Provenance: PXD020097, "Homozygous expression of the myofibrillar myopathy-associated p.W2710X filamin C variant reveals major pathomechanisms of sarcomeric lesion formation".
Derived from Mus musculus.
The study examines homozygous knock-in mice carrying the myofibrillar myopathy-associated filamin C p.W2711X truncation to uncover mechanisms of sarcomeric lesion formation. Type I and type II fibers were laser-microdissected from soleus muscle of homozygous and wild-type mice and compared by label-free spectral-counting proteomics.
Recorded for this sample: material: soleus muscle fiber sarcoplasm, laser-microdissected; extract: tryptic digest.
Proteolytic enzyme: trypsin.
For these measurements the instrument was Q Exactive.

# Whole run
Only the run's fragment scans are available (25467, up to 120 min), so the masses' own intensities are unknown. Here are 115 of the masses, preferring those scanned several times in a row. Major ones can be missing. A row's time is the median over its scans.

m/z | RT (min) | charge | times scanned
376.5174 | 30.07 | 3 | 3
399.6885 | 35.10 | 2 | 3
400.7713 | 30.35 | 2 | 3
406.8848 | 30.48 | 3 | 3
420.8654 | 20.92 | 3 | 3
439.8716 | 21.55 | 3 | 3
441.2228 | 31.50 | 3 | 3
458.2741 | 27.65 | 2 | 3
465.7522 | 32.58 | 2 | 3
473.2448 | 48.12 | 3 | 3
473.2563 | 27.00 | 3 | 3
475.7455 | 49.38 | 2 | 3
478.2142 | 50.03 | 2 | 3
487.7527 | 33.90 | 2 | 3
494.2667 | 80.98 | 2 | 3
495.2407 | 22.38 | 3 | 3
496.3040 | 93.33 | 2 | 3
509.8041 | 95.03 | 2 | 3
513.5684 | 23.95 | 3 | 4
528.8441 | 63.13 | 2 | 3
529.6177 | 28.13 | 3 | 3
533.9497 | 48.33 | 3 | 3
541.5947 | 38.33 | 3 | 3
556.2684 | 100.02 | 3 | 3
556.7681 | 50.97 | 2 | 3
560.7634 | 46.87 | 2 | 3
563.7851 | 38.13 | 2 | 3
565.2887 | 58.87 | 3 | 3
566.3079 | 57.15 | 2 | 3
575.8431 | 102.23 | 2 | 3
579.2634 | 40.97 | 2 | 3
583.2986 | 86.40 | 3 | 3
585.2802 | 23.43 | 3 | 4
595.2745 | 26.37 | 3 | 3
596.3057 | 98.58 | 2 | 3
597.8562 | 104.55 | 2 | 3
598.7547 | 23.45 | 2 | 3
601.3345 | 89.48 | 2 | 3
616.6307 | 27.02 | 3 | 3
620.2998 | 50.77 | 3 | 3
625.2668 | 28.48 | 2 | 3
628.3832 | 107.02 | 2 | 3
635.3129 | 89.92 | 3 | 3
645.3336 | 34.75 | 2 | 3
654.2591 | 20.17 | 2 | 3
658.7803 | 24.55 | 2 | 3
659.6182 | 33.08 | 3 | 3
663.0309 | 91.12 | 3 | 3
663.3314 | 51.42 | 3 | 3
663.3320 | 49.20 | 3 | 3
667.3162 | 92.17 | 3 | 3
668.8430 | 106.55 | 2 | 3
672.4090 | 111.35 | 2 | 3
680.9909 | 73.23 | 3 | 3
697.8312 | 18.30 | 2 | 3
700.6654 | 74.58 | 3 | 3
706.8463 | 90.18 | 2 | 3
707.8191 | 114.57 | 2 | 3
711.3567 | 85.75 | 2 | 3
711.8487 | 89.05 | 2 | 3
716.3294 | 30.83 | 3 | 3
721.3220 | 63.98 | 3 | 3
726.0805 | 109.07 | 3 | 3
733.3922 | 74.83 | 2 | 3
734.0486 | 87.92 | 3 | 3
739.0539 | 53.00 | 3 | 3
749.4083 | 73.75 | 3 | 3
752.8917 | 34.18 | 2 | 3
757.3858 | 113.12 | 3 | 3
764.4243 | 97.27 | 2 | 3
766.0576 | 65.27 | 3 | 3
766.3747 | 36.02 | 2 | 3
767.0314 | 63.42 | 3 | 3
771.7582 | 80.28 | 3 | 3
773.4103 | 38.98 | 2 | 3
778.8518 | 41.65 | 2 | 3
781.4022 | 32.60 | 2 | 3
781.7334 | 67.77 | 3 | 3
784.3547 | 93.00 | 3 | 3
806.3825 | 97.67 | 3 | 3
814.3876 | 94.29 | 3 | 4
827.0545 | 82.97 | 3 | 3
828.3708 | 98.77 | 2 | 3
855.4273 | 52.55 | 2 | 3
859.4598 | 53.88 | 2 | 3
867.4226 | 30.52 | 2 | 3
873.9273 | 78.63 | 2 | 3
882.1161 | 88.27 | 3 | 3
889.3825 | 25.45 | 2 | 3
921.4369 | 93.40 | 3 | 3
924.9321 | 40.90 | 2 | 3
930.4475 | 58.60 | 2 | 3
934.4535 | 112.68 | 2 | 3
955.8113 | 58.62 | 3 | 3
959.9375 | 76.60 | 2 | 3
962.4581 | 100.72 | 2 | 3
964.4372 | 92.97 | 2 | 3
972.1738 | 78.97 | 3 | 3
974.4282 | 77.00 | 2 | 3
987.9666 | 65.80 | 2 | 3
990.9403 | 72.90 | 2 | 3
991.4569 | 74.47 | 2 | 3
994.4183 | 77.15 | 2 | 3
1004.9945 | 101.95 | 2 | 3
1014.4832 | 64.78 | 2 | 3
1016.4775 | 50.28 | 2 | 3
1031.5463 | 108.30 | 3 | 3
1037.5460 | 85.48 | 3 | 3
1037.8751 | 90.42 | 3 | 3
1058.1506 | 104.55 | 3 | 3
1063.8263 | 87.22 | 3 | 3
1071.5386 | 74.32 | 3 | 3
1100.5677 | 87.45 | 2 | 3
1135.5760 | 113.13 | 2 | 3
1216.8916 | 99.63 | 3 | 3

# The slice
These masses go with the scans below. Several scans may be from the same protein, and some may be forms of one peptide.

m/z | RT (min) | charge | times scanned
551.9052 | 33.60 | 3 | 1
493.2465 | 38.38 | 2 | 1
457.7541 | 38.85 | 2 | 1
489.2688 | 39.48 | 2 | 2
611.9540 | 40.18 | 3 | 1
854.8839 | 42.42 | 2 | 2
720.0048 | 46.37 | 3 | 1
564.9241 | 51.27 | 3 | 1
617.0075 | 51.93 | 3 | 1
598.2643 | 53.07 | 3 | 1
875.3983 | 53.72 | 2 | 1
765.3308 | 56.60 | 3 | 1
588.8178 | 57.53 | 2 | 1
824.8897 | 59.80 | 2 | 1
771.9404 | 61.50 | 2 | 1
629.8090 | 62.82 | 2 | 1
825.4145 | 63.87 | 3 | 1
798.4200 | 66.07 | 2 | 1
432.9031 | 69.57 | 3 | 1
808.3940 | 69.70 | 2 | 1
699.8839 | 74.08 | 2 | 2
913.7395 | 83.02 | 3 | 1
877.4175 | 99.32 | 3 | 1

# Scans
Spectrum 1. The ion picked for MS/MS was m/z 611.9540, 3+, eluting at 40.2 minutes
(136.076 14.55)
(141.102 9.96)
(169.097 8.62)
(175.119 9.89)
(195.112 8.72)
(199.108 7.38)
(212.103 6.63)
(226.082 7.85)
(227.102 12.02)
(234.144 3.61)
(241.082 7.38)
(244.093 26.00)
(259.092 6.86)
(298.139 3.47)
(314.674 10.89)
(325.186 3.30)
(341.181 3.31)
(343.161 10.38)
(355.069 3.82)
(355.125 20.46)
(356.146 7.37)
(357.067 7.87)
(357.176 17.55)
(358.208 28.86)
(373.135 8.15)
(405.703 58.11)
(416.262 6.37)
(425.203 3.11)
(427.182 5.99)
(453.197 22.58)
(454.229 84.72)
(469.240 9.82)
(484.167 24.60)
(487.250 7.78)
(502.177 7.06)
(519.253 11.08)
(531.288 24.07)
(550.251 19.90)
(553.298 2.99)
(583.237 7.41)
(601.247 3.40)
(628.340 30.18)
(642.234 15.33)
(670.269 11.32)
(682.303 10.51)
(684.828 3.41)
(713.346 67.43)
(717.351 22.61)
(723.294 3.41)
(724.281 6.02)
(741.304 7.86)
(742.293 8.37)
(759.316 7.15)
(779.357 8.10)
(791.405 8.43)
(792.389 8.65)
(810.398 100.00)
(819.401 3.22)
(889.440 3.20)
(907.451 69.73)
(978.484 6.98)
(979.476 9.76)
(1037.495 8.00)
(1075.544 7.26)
Fragment ions:
- 358.208: y3+ +PNK
- 487.250: y4+ +E
- 713.346: y6+ +PE
- 357.176: y6++
- 810.398: y7+ +P
- 405.703: y7++
- 907.451: y8+ +P
- 454.229: y8++
- 978.484: y9+ +A
- 1075.544: y10+ +P
- 259.092: b2+ +EE
- 373.135: b3+ +N
- 502.177: b4+ +E
- 601.247: b5+ +V
- 759.316: b7+ +SA
- 341.181: y3-NH3+
- 469.240: y4-H2O+
- 792.389: y7-H2O+
- 889.440: y8-H2O+
- 241.082: b2-H2O+
- 355.125: b3-H2O+
- 484.167: b4-H2O+
- 583.237: b5-H2O+
- 670.269: b6-H2O+
- 741.304: b7-H2O+
- 742.293: b7-NH3+
- 141.102: internal AP-CO
- 169.097: internal AP
- 195.112: internal PP
- 199.108: internal PE-CO
- 212.103: internal PN
- 226.082: internal EN-H2O
- 227.102: internal PE
- 244.093: internal EN
- 343.161: internal NEV
- 356.146: internal PEE
- 453.197: internal PPEE
- 550.251: internal PPPEE
Matches:
1. EENEVSAPAPPPEEPNK	very strong, 99%
From: Myosin-binding protein C, slow-type (Mybpc1, Q6P6L5)

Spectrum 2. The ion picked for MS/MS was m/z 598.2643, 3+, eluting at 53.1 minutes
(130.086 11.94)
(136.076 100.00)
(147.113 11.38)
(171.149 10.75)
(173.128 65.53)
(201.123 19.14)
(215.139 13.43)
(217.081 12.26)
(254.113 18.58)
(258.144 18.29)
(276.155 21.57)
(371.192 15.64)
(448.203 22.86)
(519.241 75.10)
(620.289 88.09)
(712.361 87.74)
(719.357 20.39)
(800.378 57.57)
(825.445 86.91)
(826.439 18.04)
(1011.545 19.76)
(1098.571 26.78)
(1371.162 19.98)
Fragment ions:
- 147.113: y1+ +K
- 276.155: y2+ +E
- 448.203: y4+ +GD
- 519.241: y5+ +A
- 620.289: y6+ +T
- 719.357: y7+ +V
- 201.123: b2+ +SL
- 130.086: y1-NH3+
- 258.144: y2-H2O+
- 173.128: a2+
- 215.139: internal LT
- 217.081: internal TD
- 136.076: immonium Y
Matches:
1. SLTDDSEYYVTAGDEK	strong, 90%
From: Myosin-binding protein C, slow-type (Mybpc1, Q6P6L5)

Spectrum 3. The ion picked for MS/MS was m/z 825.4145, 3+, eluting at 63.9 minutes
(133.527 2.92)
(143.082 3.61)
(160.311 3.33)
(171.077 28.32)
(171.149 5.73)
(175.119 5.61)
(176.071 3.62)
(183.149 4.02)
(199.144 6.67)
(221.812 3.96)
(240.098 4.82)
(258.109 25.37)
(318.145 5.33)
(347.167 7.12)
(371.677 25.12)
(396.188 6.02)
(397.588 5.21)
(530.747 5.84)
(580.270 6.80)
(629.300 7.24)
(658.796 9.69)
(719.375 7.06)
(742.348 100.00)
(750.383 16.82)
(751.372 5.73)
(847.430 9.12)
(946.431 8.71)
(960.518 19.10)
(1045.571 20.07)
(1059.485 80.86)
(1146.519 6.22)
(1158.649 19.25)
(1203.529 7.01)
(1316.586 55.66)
Fragment ions:
- 175.119: y1+ +R
- 347.167: y3+ +GD
- 629.300: y6+ +GPQ
- 742.348: y7+ +P[Oxidation]
- 371.677: y7++
- 946.431: y9+ +GF
- 1059.485: y10+ +P[Oxidation]
- 1146.519: y11+ +S
- 1203.529: y12+ +G
- 1316.586: y13+ +P[Oxidation]
- 658.796: y13++
- 199.144: b2+ +VV
- 1045.571: b12+
- 1158.649: b13+ +L
- 171.149: a2+
- 143.082: internal AA
- 171.077: internal P[Oxidation]G
- 240.098: internal P[Oxidation]GS-H2O
- 258.109: internal P[Oxidation]GS
- 318.145: internal P[Oxidation]GF
- 396.188: internal P[Oxidation]GPQ
Matches:
1. VVPLP[Oxidation]GPP[Oxidation]GAAGLP[Oxidation]GSP[Oxidation]GFP[Oxidation]GPQGDR	very weak, 30%
From: Collagen alpha-1(IV) chain (Col4a1, P02463), if the peptide is right

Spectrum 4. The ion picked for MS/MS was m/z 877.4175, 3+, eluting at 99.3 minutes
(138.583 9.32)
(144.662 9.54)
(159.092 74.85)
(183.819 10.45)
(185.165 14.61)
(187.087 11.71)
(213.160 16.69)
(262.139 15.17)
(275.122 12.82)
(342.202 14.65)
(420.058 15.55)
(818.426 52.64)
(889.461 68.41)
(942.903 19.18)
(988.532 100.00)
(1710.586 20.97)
Fragment ions:
- 262.139: y2+ +DK
- 818.426: y7+
- 889.461: y8+ +A
- 988.532: y9+ +V
- 213.160: b2+ +VL
- 342.202: b3+ +E
- 185.165: a2+
- 159.092: immonium W
Matches:
1. VLEYC[Carbamidomethyl]FEGTEDWIVANTDLIDK	strong, 90%
From: Myosin-binding protein C, slow-type (Mybpc1, Q6P6L5)

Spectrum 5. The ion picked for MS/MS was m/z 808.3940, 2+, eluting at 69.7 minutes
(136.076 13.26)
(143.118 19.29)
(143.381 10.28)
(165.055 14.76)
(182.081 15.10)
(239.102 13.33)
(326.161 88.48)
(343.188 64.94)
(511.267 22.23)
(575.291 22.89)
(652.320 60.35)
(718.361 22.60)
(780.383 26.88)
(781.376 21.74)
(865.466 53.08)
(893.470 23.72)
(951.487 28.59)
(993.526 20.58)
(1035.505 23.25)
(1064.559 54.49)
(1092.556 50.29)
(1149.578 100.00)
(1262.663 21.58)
Fragment ions:
- 182.081: y1+ +Y
- 239.102: y2+ +G
- 343.188: b2+ +WR
- 652.320: b5+ +PPD
- 780.383: b6+ +Q
- 893.470: b7+ +I
- 511.267: b9++ +GA
- 1092.556: b10+ +A
- 1149.578: b11+ +G
- 575.291: b11++
- 1262.663: b12+ +L
- 326.161: b2-NH3+
- 865.466: a7+
- 1064.559: a10+
- 136.076: immonium Y
Matches:
1. WRPPDQIGAAGLDGY	very strong, 99%
From: Myosin-binding protein C, slow-type (Mybpc1, Q6P6L5)

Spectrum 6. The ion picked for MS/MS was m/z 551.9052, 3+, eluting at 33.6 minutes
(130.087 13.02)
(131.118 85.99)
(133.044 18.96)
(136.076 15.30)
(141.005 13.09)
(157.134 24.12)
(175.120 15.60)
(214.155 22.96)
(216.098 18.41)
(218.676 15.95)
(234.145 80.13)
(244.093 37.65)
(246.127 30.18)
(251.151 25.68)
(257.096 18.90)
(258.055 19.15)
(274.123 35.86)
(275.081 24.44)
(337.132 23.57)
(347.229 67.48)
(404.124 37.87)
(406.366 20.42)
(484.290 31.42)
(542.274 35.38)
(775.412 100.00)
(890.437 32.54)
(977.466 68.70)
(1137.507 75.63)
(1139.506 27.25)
Fragment ions:
- 234.145: y2+ +SK
- 347.229: y3+ +L
- 484.290: y4+ +H
- 775.412: y7+ +GSF
- 890.437: y8+ +D
- 977.466: y9+ +S
- 1137.507: y10+ +C[Carbamidomethyl]
- 274.123: b2+ +LC[Carbamidomethyl]
- 130.087: y1-NH3+
- 246.127: a2+
- 216.098: internal NE-CO
- 244.093: internal NE
- 251.151: internal HL
- 275.081: internal C[Carbamidomethyl]N
- 404.124: internal C[Carbamidomethyl]NE
- 133.044: immonium C(cam)
Matches:
1. LC[Carbamidomethyl]NEC[Carbamidomethyl]SDGSFHLSK	very strong, 99%
From: Basement membrane-specific heparan sulfate proteoglycan core protein (Hspg2, E9PZ16)

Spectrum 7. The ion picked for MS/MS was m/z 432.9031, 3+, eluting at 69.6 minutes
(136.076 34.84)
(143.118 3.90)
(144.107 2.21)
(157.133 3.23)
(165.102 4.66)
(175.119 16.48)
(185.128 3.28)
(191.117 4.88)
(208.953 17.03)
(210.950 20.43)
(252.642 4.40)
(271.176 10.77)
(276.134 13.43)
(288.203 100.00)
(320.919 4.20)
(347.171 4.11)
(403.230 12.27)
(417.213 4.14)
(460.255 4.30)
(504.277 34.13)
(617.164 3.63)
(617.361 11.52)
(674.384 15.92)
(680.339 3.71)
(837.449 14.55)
Fragment ions:
- 175.119: y1+ +R
- 288.203: y2+ +L
- 403.230: y3+ +D
- 504.277: y4+ +T
- 252.642: y4++
- 617.361: y5+ +I
- 674.384: y6+ +G
- 837.449: y7+ +Y
- 185.128: b2+ +IA
- 460.255: b4+ +FQ
- 680.339: b6+ +YG
- 271.176: y2-NH3+
- 157.133: a2+
- 276.134: internal FQ
- 347.171: internal AFQ
- 136.076: immonium Y
Matches:
1. IAFQYGITDLR	very strong, 99%
From: Myosin-binding protein C, slow-type (Mybpc1, Q6P6L5)

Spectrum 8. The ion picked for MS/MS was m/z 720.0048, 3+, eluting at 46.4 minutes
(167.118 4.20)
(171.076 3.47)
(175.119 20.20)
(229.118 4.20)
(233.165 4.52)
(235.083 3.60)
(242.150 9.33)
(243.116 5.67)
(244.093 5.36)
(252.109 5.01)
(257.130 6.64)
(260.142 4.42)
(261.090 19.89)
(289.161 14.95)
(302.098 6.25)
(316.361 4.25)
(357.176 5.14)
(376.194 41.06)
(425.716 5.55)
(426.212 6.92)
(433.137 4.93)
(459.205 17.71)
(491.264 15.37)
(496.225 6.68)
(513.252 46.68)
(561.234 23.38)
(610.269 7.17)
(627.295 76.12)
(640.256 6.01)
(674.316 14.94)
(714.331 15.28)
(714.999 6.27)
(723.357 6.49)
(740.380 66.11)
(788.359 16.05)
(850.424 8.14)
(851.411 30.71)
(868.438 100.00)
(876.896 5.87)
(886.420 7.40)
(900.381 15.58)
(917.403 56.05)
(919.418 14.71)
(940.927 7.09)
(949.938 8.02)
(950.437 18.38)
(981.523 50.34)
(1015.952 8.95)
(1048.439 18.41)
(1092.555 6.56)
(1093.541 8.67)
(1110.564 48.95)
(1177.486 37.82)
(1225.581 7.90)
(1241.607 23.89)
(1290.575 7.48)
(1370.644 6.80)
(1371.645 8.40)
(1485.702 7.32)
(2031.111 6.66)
Fragment ions:
- 175.119: y1+ +R
- 289.161: y2+ +N
- 376.194: y3+ +S
- 513.252: y4+ +H
- 257.130: y4++
- 627.295: y5+ +N
- 740.380: y6+ +L
- 868.438: y7+ +Q
- 981.523: y8+ +I
- 491.264: y8++
- 1110.564: y9+ +E
- 1241.607: y10+ +M
- 1370.644: y11+ +E
- 949.938: y16++
- 260.142: b2+ +KM
- 561.234: b5+ +EGD
- 674.316: b6+ +L
- 788.359: b7+ +N
- 917.403: b8+ +E
- 459.205: b8++
- 1048.439: b9+ +M
- 1177.486: b10+ +E
- 1290.575: b11+ +I
- 496.225: y4-NH3+
- 610.269: y5-NH3+
- 723.357: y6-NH3+
- 850.424: y7-H2O+
- 851.411: y7-NH3+
- 425.716: y7-H2O++
- 426.212: y7-NH3++
- 1092.555: y9-H2O+
- 1093.541: y9-NH3+
- 876.896: y15-NH3++
- 940.927: y16-H2O++
- 243.116: b2-NH3+
- 900.381: b8-NH3+
- 714.331: precursor-NH3+++
- 229.118: internal DL
- 242.150: internal IQ
- 244.093: internal NE
- 252.109: internal NH
- 261.090: internal ME
- 302.098: internal EGD
- 357.176: internal LNE
- 433.137: internal MEGD
- 1371.645: y11+ iso1
Matches:
1. KMEGDLNEMEIQLNHSNR	very strong, 99%
From: Myosin-2 (Myh2, G3UW82) (or a close relative)

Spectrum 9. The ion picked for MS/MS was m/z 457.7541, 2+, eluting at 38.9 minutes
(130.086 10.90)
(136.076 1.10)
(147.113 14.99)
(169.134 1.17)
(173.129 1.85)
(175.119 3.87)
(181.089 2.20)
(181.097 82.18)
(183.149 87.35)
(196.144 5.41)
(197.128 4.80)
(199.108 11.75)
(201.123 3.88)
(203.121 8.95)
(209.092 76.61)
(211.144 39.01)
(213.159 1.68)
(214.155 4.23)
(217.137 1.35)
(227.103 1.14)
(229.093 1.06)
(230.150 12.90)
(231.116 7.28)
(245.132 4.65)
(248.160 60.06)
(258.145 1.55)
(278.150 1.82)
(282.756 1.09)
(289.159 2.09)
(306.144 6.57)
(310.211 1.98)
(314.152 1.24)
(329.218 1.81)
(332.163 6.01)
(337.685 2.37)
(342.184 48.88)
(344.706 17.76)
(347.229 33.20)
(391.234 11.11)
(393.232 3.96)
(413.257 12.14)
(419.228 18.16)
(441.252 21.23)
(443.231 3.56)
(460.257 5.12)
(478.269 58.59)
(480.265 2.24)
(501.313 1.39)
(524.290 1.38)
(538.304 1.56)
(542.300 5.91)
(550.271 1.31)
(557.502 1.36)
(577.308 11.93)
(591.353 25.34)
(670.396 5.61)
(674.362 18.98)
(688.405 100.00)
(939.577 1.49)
Fragment ions:
- 147.113: y1+ +K
- 248.160: y2+ +T
- 347.229: y3+ +V
- 478.269: y4+ +M
- 591.353: y5+ +I
- 688.405: y6+ +P
- 344.706: y6++
- 393.232: y7++ +P
- 227.103: b2+ +EP
- 130.086: y1-NH3+
- 230.150: y2-H2O+
- 329.218: y3-H2O+
- 460.257: y4-H2O+
- 670.396: y6-H2O+
- 209.092: b2-H2O+
- 306.144: b3-H2O+
- 419.228: b4-H2O+
- 550.271: b5-H2O+
- 199.108: a2+
- 173.129: internal VT-CO
- 183.149: internal PI-CO
- 201.123: internal VT
- 203.121: internal MV-CO
- 211.144: internal PI
- 217.137: internal IM-CO
- 231.116: internal MV
- 245.132: internal IM
- 314.152: internal MVT-H2O
- 332.163: internal MVT
- 342.184: internal PIM
- 441.252: internal PIMV
- 538.304: internal PPIMV
- 542.300: internal PIMVT
Matches:
1. EPPIMVTK	very strong, 99%
From: Myosin-binding protein C, slow-type (Mybpc1, Q6P6L5)

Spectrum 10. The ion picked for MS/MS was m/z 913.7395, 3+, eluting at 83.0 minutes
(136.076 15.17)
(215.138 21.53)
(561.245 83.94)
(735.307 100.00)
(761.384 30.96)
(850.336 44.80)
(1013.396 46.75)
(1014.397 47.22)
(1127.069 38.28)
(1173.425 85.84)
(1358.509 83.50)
Fragment ions:
- 561.245: y4+
- 735.307: y6+ +SS
- 850.336: y7+ +D
- 1013.396: y8+ +Y
- 1173.425: y9+ +C[Carbamidomethyl]
- 1358.509: y11+ +GQ
- 215.138: internal LT
- 136.076: immonium Y
- 1014.397: y8+ iso1
Matches:
1. LDLTYSFLGSQGVGQC[Carbamidomethyl]YDSSPC[Carbamidomethyl]ER	strong, 90%
From: Basement membrane-specific heparan sulfate proteoglycan core protein (Hspg2, E9PZ16)

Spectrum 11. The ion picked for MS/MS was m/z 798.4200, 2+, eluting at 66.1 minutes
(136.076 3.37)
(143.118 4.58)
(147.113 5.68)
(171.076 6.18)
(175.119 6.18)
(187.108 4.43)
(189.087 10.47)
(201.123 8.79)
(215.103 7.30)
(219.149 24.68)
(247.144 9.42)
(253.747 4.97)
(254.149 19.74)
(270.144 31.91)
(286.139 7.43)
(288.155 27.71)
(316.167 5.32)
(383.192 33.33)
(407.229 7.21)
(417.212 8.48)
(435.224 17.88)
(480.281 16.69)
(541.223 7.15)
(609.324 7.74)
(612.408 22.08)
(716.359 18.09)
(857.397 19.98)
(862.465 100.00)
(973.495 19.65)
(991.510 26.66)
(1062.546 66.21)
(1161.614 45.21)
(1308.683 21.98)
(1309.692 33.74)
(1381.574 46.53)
Fragment ions:
- 147.113: y1+ +K
- 480.281: y4+ +SFV
- 609.324: y5+ +E
- 862.465: y7+ +PK[Formyl]
- 991.510: y8+ +E
- 1062.546: y9+ +A
- 1161.614: y10+ +V
- 1308.683: y11+ +F
- 189.087: b2+ +TS
- 288.155: b3+ +V
- 435.224: b4+ +F
- 973.495: y8-H2O+
- 171.076: b2-H2O+
- 270.144: b3-H2O+
- 417.212: b4-H2O+
- 716.359: b7-H2O+
- 407.229: a4+
- 187.108: internal SV
- 219.149: internal VF-CO
- 247.144: internal VF
- 254.149: internal PK[Formyl]
- 286.139: internal K[Formyl]E
- 383.192: internal EPK[Formyl]
- 1309.692: y11+ iso1
Matches:
1. TSVFVAEPK[Formyl]ESFVK	strong, 90%
From: Myosin-2 (Myh2, G3UW82)

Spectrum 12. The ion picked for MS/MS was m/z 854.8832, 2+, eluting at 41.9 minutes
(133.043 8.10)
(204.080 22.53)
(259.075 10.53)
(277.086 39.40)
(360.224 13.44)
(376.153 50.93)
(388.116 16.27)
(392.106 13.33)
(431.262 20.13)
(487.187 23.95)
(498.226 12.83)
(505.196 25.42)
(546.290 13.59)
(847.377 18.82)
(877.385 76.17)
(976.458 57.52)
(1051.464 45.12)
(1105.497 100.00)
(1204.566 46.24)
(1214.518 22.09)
Fragment ions:
- 360.224: y3+ +NVK
- 431.262: y4+ +A
- 546.290: y5+ +D
- 877.385: y8+ +SED
- 976.458: y9+ +V
- 1105.497: y10+ +E
- 1204.566: y11+ +V
- 376.153: b3+ +VEM[Oxidation]
- 505.196: b4+ +E
- 487.187: b4-H2O+
- 259.075: internal EM[Oxidation]-H2O
- 277.086: internal EM[Oxidation]
Matches:
1. VEM[Oxidation]EVEVSEDDANVK	very strong, 99%
From: Myosin-binding protein C, slow-type (Mybpc1, Q6P6L5)
Likely also present: C[Carbamidomethyl]AC[Carbamidomethyl]TYGFTGPQC[Carbamidomethyl]ER, 2+, precursor 853.84. Ions: b3+ 392.106, y7+ 847.377, y9+ 1051.464, y10+ 1214.518

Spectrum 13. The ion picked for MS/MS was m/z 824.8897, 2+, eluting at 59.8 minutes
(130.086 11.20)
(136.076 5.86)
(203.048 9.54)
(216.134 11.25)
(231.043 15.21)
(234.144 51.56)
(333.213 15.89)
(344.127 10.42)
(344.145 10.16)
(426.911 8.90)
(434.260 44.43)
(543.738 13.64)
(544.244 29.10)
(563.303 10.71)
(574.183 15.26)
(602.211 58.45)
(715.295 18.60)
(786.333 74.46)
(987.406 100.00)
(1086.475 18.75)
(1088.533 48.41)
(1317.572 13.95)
Fragment ions:
- 234.144: y2+ +SK
- 333.213: y3+ +V
- 434.260: y4+ +T
- 563.303: y5+ +E
- 602.211: b5+
- 715.295: b6+ +L
- 786.333: b7+ +A
- 987.406: b9+ +SN
- 1086.475: b10+ +V
- 130.086: y1-NH3+
- 216.134: y2-H2O+
Matches:
1. M[Oxidation]EID[Dehydrated]DLASNVETVSK	weak, 40%
2. M[Oxidation]EIDD[Dehydrated]LASNVETVSK	weak, 40%
3. M[Oxidation]E[Dehydrated]IDDLASNVETVSK	very weak, 10%
Too few site-determining ions to place the modification firmly.
From: Myosin-2 (Myh2, G3UW82)

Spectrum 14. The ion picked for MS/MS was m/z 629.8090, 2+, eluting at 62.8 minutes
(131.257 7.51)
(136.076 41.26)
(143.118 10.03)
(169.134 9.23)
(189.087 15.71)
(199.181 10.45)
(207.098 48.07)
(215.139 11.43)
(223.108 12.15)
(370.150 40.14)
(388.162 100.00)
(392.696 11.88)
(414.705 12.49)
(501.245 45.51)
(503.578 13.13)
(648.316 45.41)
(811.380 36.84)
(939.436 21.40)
Fragment ions:
- 207.098: y2+ +TS
- 388.162: b3+ +SYH
- 501.245: b4+ +I
- 648.316: b5+ +F
- 811.380: b6+ +Y
- 939.436: b7+ +Q
- 189.087: y2-H2O+
- 370.150: b3-H2O+
- 223.108: a2+
- 215.139: internal IT
- 136.076: immonium Y
Matches:
1. SYHIFYQITS	very strong, 99%
From: Myosin-2 (Myh2, G3UW82) (or a close relative)

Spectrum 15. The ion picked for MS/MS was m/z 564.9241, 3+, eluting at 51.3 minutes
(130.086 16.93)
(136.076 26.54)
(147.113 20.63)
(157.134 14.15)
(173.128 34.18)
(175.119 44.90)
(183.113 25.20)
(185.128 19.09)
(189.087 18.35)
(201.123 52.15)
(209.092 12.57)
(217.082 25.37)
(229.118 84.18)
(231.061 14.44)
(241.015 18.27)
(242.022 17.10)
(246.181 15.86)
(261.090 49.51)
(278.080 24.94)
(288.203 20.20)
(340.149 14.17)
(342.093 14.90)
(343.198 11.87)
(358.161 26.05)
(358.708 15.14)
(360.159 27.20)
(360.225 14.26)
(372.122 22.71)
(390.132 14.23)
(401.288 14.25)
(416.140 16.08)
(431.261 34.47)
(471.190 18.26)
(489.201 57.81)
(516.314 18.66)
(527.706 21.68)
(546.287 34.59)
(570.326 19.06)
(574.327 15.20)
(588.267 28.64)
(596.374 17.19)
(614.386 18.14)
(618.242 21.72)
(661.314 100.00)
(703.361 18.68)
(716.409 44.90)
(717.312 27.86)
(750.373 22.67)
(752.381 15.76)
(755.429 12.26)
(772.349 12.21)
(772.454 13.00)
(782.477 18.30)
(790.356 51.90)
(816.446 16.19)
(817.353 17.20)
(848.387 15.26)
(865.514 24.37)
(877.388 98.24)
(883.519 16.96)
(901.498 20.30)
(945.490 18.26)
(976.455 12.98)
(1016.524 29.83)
Relative to scan 12, the neutral mass is about 16.00 Da lighter. The peaks in common include that scan's y3+, y4+, y5+, y8+ and y9+. Moved by the same mass: that scan's b3+ to 360.159, b4+ to 489.201.
Fragment ions:
- 147.113: y1+ +K
- 246.181: y2+ +V
- 360.225: y3+ +N
- 431.261: y4+ +A
- 546.287: y5+ +D
- 661.314: y6+ +D
- 790.356: y7+ +E
- 877.388: y8+ +S
- 976.455: y9+ +V
- 229.118: b2+ +VE
- 360.159: b3+ +M
- 489.201: b4+ +E
- 588.267: b5+ +V
- 717.312: b6+ +E
- 130.086: y1-NH3+
- 343.198: y3-NH3+
- 772.349: y7-H2O+
- 471.190: b4-H2O+
- 201.123: a2+
- 189.087: internal SE-CO
- 217.082: internal SE
- 231.061: internal DD
- 261.090: internal EM
- 340.149: internal EVE-H2O
- 358.161: internal EVE
- 372.122: internal EME-H2O
- 390.132: internal EME
- 416.140: internal DDAN
Matches:
1. VEMEVEVSEDDANVK	very strong, 99%
From: Myosin-binding protein C, slow-type (Mybpc1, Q6P6L5)

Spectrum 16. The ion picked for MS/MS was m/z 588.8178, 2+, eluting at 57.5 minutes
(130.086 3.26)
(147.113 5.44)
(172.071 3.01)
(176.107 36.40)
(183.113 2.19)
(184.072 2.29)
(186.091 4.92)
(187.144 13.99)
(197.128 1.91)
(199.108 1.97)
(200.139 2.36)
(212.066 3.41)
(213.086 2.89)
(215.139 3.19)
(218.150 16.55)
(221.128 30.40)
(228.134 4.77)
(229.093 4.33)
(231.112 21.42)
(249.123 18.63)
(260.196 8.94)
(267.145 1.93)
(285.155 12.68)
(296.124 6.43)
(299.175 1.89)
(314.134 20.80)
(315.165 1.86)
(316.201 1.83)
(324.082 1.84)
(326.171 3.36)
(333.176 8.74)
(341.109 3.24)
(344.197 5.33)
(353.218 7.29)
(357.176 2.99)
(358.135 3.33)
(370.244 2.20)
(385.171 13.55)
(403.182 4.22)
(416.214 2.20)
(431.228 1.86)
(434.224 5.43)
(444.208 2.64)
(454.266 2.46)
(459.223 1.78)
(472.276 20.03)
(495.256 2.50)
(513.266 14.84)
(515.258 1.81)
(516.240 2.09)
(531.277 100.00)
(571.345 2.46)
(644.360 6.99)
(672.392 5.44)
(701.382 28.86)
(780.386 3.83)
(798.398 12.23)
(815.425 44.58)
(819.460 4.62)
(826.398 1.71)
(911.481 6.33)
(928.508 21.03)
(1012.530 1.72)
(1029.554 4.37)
Fragment ions:
- 147.113: y1+ +K
- 218.150: y2+ +A
- 333.176: y3+ +D
- 434.224: y4+ +T
- 531.277: y5+ +P
- 644.360: y6+ +L
- 701.382: y7+ +G
- 815.425: y8+ +N
- 928.508: y9+ +I
- 1029.554: y10+ +T
- 249.123: b2+ +FT
- 130.086: y1-NH3+
- 200.139: y2-H2O+
- 315.165: y3-H2O+
- 416.214: y4-H2O+
- 513.266: y5-H2O+
- 798.398: y8-NH3+
- 911.481: y9-NH3+
- 231.112: b2-H2O+
- 344.197: b3-H2O+
- 459.223: b4-NH3+
- 515.258: b5-H2O+
- 516.240: b5-NH3+
- 221.128: a2+
- 172.071: internal NG
- 187.144: internal TI-CO
- 197.128: internal TI-H2O
- 199.108: internal PT
- 215.139: internal TI
- 228.134: internal IN
- 285.155: internal ING
- 296.124: internal PTD-H2O
- 314.134: internal PTD
- 385.171: internal PTDA
Matches:
1. FTINGLPTDAK	very strong, 99%
From: Myosin-binding protein C, slow-type (Mybpc1, Q6P6L5)
Likely also present: NNEFTVPDLK, 2+, precursor 588.80. Ions: b2+ 229.093, y2+ 260.196, b3+ 358.135, y4+ 472.276, y5+ 571.345, y6+ 672.392, y7+ 819.460

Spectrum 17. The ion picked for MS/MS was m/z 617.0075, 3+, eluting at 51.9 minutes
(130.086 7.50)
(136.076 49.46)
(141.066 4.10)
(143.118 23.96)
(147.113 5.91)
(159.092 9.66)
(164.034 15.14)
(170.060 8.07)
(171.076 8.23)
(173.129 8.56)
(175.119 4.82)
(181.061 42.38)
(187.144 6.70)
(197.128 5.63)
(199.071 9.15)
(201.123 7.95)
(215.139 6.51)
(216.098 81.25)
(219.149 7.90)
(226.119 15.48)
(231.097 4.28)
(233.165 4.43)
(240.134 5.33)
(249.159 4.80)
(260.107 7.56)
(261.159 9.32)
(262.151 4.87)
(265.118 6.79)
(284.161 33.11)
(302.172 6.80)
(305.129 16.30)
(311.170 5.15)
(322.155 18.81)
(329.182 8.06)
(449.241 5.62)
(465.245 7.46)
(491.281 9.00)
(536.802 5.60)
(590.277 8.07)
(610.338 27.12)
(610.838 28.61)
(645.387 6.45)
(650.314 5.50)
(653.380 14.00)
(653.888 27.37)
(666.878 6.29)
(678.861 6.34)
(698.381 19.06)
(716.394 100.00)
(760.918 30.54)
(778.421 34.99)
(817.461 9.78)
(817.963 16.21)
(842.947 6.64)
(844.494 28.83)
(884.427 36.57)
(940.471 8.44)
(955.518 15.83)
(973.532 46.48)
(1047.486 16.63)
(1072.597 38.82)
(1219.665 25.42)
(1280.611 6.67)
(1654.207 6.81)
Fragment ions:
- 147.113: y1+ +K
- 491.281: y5+
- 716.394: y7+ +PQ
- 844.494: y8+ +K
- 973.532: y9+ +E
- 1072.597: y10+ +V
- 536.802: y10++
- 1219.665: y11+ +F
- 610.338: y11++
- 666.878: y12++ +L
- 760.918: y14++ +ST
- 817.461: y15++ +L
- 216.098: b2+ +SQ
- 329.182: b3+ +L
- 130.086: y1-NH3+
- 698.381: y7-H2O+
- 955.518: y9-H2O+
- 199.071: b2-NH3+
- 311.170: b3-H2O+
- 842.947: b16-H2O++
- 173.129: internal LS-CO
- 187.144: internal TL-CO
- 197.128: internal TL-H2O
- 201.123: internal LS
- 215.139: internal TL
- 226.119: internal PQ
- 233.165: internal LF-CO
- 261.159: internal LF
- 284.161: internal LST-H2O
- 302.172: internal LST
- 449.241: internal STLF
- 610.838: y11++ iso1
- 817.963: y15++ iso1
Matches:
1. SQLSTLFVEKPQTGSVK	very strong, 99%
From: Myosin-binding protein C, slow-type (Mybpc1, Q6P6L5)

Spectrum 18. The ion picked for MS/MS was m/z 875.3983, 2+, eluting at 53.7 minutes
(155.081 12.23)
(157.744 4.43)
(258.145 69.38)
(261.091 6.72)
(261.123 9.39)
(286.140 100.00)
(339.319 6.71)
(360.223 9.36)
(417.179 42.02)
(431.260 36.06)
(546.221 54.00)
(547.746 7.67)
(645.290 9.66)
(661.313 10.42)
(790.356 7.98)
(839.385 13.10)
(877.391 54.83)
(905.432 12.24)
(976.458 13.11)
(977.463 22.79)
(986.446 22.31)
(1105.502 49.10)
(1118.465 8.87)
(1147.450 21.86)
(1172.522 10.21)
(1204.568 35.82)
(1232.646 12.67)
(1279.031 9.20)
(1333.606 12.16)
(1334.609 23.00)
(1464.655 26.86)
Relative to scan 15, the neutral mass is about 57.03 Da heavier. Shared peaks include that scan's y3+, y4+, y6+, y7+, y8+ and y9+. Moved by the same mass: that scan's b4+ to 546.221, b5+ to 645.290.
Fragment ions:
- 360.223: y3+ +NVK
- 431.260: y4+ +A
- 661.313: y6+ +DD
- 790.356: y7+ +E
- 877.391: y8+ +S
- 976.458: y9+ +V
- 1105.502: y10+ +E
- 1204.568: y11+ +V
- 1333.606: y12+ +E
- 1464.655: y13+ +M
- 286.140: b2+ +[Carbamidomethyl]-VE
- 417.179: b3+ +M
- 546.221: b4+ +E
- 645.290: b5+ +V
- 258.145: a2+
- 261.091: internal EM
Matches:
1. [Carbamidomethyl]-VEMEVEVSEDDANVK	moderate, 70%
From: Myosin-binding protein C, slow-type (Mybpc1, Q6P6L5), if the peptide is right

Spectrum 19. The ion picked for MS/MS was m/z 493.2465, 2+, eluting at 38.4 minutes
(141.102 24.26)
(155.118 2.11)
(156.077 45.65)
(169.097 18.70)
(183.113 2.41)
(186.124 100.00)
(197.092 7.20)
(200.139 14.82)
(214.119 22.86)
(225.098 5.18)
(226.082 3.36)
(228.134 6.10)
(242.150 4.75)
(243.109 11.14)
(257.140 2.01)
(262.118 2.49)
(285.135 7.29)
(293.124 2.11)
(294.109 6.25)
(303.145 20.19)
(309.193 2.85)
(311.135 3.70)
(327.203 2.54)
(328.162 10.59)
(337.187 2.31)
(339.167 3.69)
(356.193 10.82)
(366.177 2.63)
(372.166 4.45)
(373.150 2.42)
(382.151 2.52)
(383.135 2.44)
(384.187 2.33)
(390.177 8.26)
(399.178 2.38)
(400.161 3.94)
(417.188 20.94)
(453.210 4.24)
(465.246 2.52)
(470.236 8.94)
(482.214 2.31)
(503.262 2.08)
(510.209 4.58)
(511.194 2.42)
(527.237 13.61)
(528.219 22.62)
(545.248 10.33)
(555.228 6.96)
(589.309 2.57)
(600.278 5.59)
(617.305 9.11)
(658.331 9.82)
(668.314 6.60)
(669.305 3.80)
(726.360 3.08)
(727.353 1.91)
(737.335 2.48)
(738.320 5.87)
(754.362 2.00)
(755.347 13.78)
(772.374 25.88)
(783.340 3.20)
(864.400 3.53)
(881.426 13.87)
Fragment ions: -
Matches: unknown

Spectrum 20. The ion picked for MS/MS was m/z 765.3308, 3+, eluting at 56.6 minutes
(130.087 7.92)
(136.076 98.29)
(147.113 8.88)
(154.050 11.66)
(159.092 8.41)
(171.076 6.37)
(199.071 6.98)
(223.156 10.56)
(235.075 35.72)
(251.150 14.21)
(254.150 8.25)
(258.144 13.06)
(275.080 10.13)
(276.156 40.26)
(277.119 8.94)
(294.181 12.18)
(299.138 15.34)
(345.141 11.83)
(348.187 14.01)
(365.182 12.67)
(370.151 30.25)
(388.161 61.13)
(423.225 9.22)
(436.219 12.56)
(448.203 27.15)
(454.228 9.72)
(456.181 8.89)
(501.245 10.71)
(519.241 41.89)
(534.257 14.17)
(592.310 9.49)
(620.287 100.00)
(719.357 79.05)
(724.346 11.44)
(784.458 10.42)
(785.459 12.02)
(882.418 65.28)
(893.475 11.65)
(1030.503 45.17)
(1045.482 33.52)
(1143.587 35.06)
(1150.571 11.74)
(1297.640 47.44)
Against scan 2, this peptide measures about 501.20 Da heavier. The peaks in common include that scan's y1+, y2+, y4+, y5+, y6+ and y7+.
Fragment ions:
- 147.113: y1+ +K
- 276.156: y2+ +E
- 448.203: y4+ +GD
- 519.241: y5+ +A
- 620.287: y6+ +T
- 719.357: y7+ +V
- 882.418: y8+ +Y
- 1045.482: y9+ +Y
- 130.087: y1-NH3+
- 258.144: y2-H2O+
- 275.080: internal NC[Carbamidomethyl]
- 345.141: internal TAGD
- 136.076: immonium Y
Matches:
1. INNC[Carbamidomethyl]SLTDDSEYYVTAGDEK	strong, 90%
From: Myosin-binding protein C, slow-type (Mybpc1, Q6P6L5)

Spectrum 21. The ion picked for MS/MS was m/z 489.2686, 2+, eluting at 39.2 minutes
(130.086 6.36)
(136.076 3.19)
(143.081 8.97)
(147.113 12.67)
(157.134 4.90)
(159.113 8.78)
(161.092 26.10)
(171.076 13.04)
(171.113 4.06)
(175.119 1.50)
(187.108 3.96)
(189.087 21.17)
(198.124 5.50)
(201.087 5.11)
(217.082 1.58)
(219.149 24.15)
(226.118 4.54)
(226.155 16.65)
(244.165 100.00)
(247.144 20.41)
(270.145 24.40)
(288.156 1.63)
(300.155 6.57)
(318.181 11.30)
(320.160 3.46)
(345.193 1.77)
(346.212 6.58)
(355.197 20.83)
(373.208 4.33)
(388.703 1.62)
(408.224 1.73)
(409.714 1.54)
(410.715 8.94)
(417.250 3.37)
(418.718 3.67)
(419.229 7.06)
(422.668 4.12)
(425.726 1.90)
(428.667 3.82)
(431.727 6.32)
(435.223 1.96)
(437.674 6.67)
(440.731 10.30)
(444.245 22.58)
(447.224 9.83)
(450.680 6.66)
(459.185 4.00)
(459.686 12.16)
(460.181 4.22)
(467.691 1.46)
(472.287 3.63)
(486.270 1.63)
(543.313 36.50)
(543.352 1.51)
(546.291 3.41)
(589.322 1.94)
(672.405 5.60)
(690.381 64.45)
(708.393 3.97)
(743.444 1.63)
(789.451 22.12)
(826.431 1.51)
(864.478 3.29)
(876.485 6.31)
Compared with scan 11, this peptide measures about 618.30 Da lighter. The peaks in common include scan 11's b2+, b3+, b4+ and y1+. Shifted by that mass: that scan's y7+ to 244.165 (y2+ here), y8+ to 373.208 (y3+ here), y9+ to 444.245 (y4+ here), y10+ to 543.313 (y5+ here), y11+ to 690.381 (y6+ here).
Fragment ions:
- 147.113: y1+ +K
- 244.165: y2+ +P
- 373.208: y3+ +E
- 444.245: y4+ +A
- 543.313: y5+ +V
- 690.381: y6+ +F
- 789.451: y7+ +V
- 876.485: y8+ +S
- 189.087: b2+ +TS
- 288.156: b3+ +V
- 435.223: b4+ +F
- 130.086: y1-NH3+
- 226.155: y2-H2O+
- 355.197: y3-H2O+
- 171.076: b2-H2O+
- 270.145: b3-H2O+
- 161.092: a2+
- 159.113: internal SV-CO
- 171.113: internal VA
- 187.108: internal SV
- 201.087: internal AE
- 219.149: internal VF-CO
- 247.144: internal VF
- 300.155: internal VAE
- 318.181: internal FVA
- 346.212: internal VFV
- 417.250: internal VFVA
- 447.224: internal FVAE
Matches:
1. TSVFVAEPK	very strong, 99%
From: Myosin-2 (Myh2, G3UW82) (or a close relative)

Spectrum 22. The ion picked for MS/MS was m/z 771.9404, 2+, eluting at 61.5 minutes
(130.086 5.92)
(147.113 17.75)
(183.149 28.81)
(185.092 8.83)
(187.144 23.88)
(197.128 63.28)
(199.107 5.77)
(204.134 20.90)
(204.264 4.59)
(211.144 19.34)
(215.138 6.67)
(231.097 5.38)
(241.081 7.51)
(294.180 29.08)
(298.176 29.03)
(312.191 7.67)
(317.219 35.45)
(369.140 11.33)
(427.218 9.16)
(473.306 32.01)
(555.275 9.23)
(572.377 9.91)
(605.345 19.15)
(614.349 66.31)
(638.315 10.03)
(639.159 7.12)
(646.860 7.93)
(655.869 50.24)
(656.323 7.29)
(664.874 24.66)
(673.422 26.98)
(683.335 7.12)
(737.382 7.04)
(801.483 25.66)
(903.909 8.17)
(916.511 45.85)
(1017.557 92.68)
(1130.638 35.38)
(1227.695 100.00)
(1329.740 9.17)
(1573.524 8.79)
Fragment ions:
- 147.113: y1+ +K
- 204.134: y2+ +G
- 317.219: y3+ +L
- 473.306: y4+ +K[Formyl]
- 572.377: y5+ +V
- 673.422: y6+ +T
- 801.483: y7+ +Q
- 916.511: y8+ +D
- 1017.557: y9+ +T
- 1130.638: y10+ +L
- 1227.695: y11+ +P
- 614.349: y11++
- 664.874: y12++ +T
- 215.138: b2+ +IT
- 130.086: y1-NH3+
- 605.345: y11-H2O++
- 655.869: y12-H2O++
- 197.128: b2-H2O+
- 298.176: b3-H2O+
- 187.144: a2+
- 183.149: internal PL-CO
- 199.107: internal TP
- 211.144: internal PL
- 294.180: internal TPL-H2O
- 312.191: internal TPL
- 427.218: internal PLTD
- 555.275: internal PLTDQ
- 656.323: internal PLTDQT
Matches:
1. ITTPLTDQTVK[Formyl]LGK	strong, 90%
From: Myosin-binding protein C, slow-type (Mybpc1, Q6P6L5)

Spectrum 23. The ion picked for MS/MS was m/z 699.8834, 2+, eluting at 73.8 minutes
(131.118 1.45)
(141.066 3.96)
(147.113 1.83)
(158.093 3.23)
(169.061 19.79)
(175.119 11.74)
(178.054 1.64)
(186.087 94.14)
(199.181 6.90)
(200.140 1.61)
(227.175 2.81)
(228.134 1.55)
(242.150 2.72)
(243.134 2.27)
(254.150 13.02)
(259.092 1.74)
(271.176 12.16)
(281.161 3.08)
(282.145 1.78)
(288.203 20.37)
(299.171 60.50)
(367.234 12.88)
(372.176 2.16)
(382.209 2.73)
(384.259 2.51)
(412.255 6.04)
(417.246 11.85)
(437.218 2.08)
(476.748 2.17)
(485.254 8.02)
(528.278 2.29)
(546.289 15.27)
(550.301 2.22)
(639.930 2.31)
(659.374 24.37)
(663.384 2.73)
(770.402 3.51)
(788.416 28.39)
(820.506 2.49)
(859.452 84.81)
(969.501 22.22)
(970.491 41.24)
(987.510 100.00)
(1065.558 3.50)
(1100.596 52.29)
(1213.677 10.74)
Fragment ions:
- 175.119: y1+ +R
- 288.203: y2+ +L
- 417.246: y3+ +E
- 546.289: y4+ +E
- 659.374: y5+ +I
- 788.416: y6+ +E
- 859.452: y7+ +A
- 987.510: y8+ +Q
- 1100.596: y9+ +L
- 1213.677: y10+ +L
- 186.087: b2+ +AN
- 299.171: b3+ +L
- 412.255: b4+ +L
- 528.278: y4-H2O+
- 770.402: y6-H2O+
- 969.501: y8-H2O+
- 970.491: y8-NH3+
- 485.254: y8-H2O++
- 169.061: b2-NH3+
- 281.161: b3-H2O+
- 282.145: b3-NH3+
- 158.093: a2+
- 271.176: a3+
- 384.259: a4+
- 199.181: internal LL-CO
- 200.140: internal NL-CO
- 227.175: internal LL
- 228.134: internal NL
- 242.150: internal LQ
- 243.134: internal EI
- 259.092: internal EE
- 372.176: internal EIE
Matches:
1. ANLLQAEIEELR	very strong, 99%
From: Myosin-2 (Myh2, G3UW82) (or a close relative)

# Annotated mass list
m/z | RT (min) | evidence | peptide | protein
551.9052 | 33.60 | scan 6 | LC[Carbamidomethyl]NEC[Carbamidomethyl]SDGSFHLSK | Hspg2
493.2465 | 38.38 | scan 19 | unassigned | -
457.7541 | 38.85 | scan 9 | EPPIMVTK | Mybpc1
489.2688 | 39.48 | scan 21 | TSVFVAEPK | Myh2 (or a close relative)
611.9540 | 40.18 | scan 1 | EENEVSAPAPPPEEPNK | Mybpc1
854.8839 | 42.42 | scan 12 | VEM[Oxidation]EVEVSEDDANVK | Mybpc1
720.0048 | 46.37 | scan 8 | KMEGDLNEMEIQLNHSNR | Myh2 (or a close relative)
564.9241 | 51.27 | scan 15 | VEMEVEVSEDDANVK | Mybpc1
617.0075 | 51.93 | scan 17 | SQLSTLFVEKPQTGSVK | Mybpc1
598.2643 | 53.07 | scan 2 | SLTDDSEYYVTAGDEK | Mybpc1
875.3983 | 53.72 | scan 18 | [Carbamidomethyl]-VEMEVEVSEDDANVK (uncertain) | Mybpc1, if the peptide is right
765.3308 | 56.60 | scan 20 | INNC[Carbamidomethyl]SLTDDSEYYVTAGDEK | Mybpc1
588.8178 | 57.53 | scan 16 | FTINGLPTDAK | Mybpc1
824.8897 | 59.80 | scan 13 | M[Oxidation]EID[Dehydrated]DLASNVETVSK (site uncertain) | Myh2
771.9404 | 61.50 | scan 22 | ITTPLTDQTVK[Formyl]LGK | Mybpc1
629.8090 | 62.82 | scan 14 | SYHIFYQITS | Myh2 (or a close relative)
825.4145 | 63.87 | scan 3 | VVPLP[Oxidation]GPP[Oxidation]GAAGLP[Oxidation]GSP[Oxidation]GFP[Oxidation]GPQGDR (only a guess) | Col4a1, if the peptide is right
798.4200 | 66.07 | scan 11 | TSVFVAEPK[Formyl]ESFVK | Myh2
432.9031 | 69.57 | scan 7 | IAFQYGITDLR | Mybpc1
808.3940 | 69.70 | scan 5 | WRPPDQIGAAGLDGY | Mybpc1
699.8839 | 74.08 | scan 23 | ANLLQAEIEELR | Myh2 (or a close relative)
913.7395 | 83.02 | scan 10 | LDLTYSFLGSQGVGQC[Carbamidomethyl]YDSSPC[Carbamidomethyl]ER | Hspg2
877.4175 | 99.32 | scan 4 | VLEYC[Carbamidomethyl]FEGTEDWIVANTDLIDK | Mybpc1

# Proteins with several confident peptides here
- Scans 1, 2, 4, 5, 7, 9, 12, 15, 16, 17, 20 and 22: 11 peptides of Myosin-binding protein C, slow-type (Mybpc1, Q6P6L5). These scans cover residues 8-24, 55-71, 226-236, 312-331, 340-347, 360-374, 436-449, 739-775 and 778-788 of its 1124 residues. Scan 18 may belong here too.
- Scans 6 and 10: 2 peptides of Basement membrane-specific heparan sulfate proteoglycan core protein (Hspg2, E9PZ16). These scans cover residues 902-915 and 4080-4103 of its 4383 residues.
- Scans 8, 11, 13, 14, 21 and 23: 6 peptides of Myosin-2 (Myh2, G3UW82). These scans cover residues 36-49, 285-294, 1233-1247, 1624-1641 and 1685-1696 of its 1942 residues. 4 of the peptides could also come from a close relative.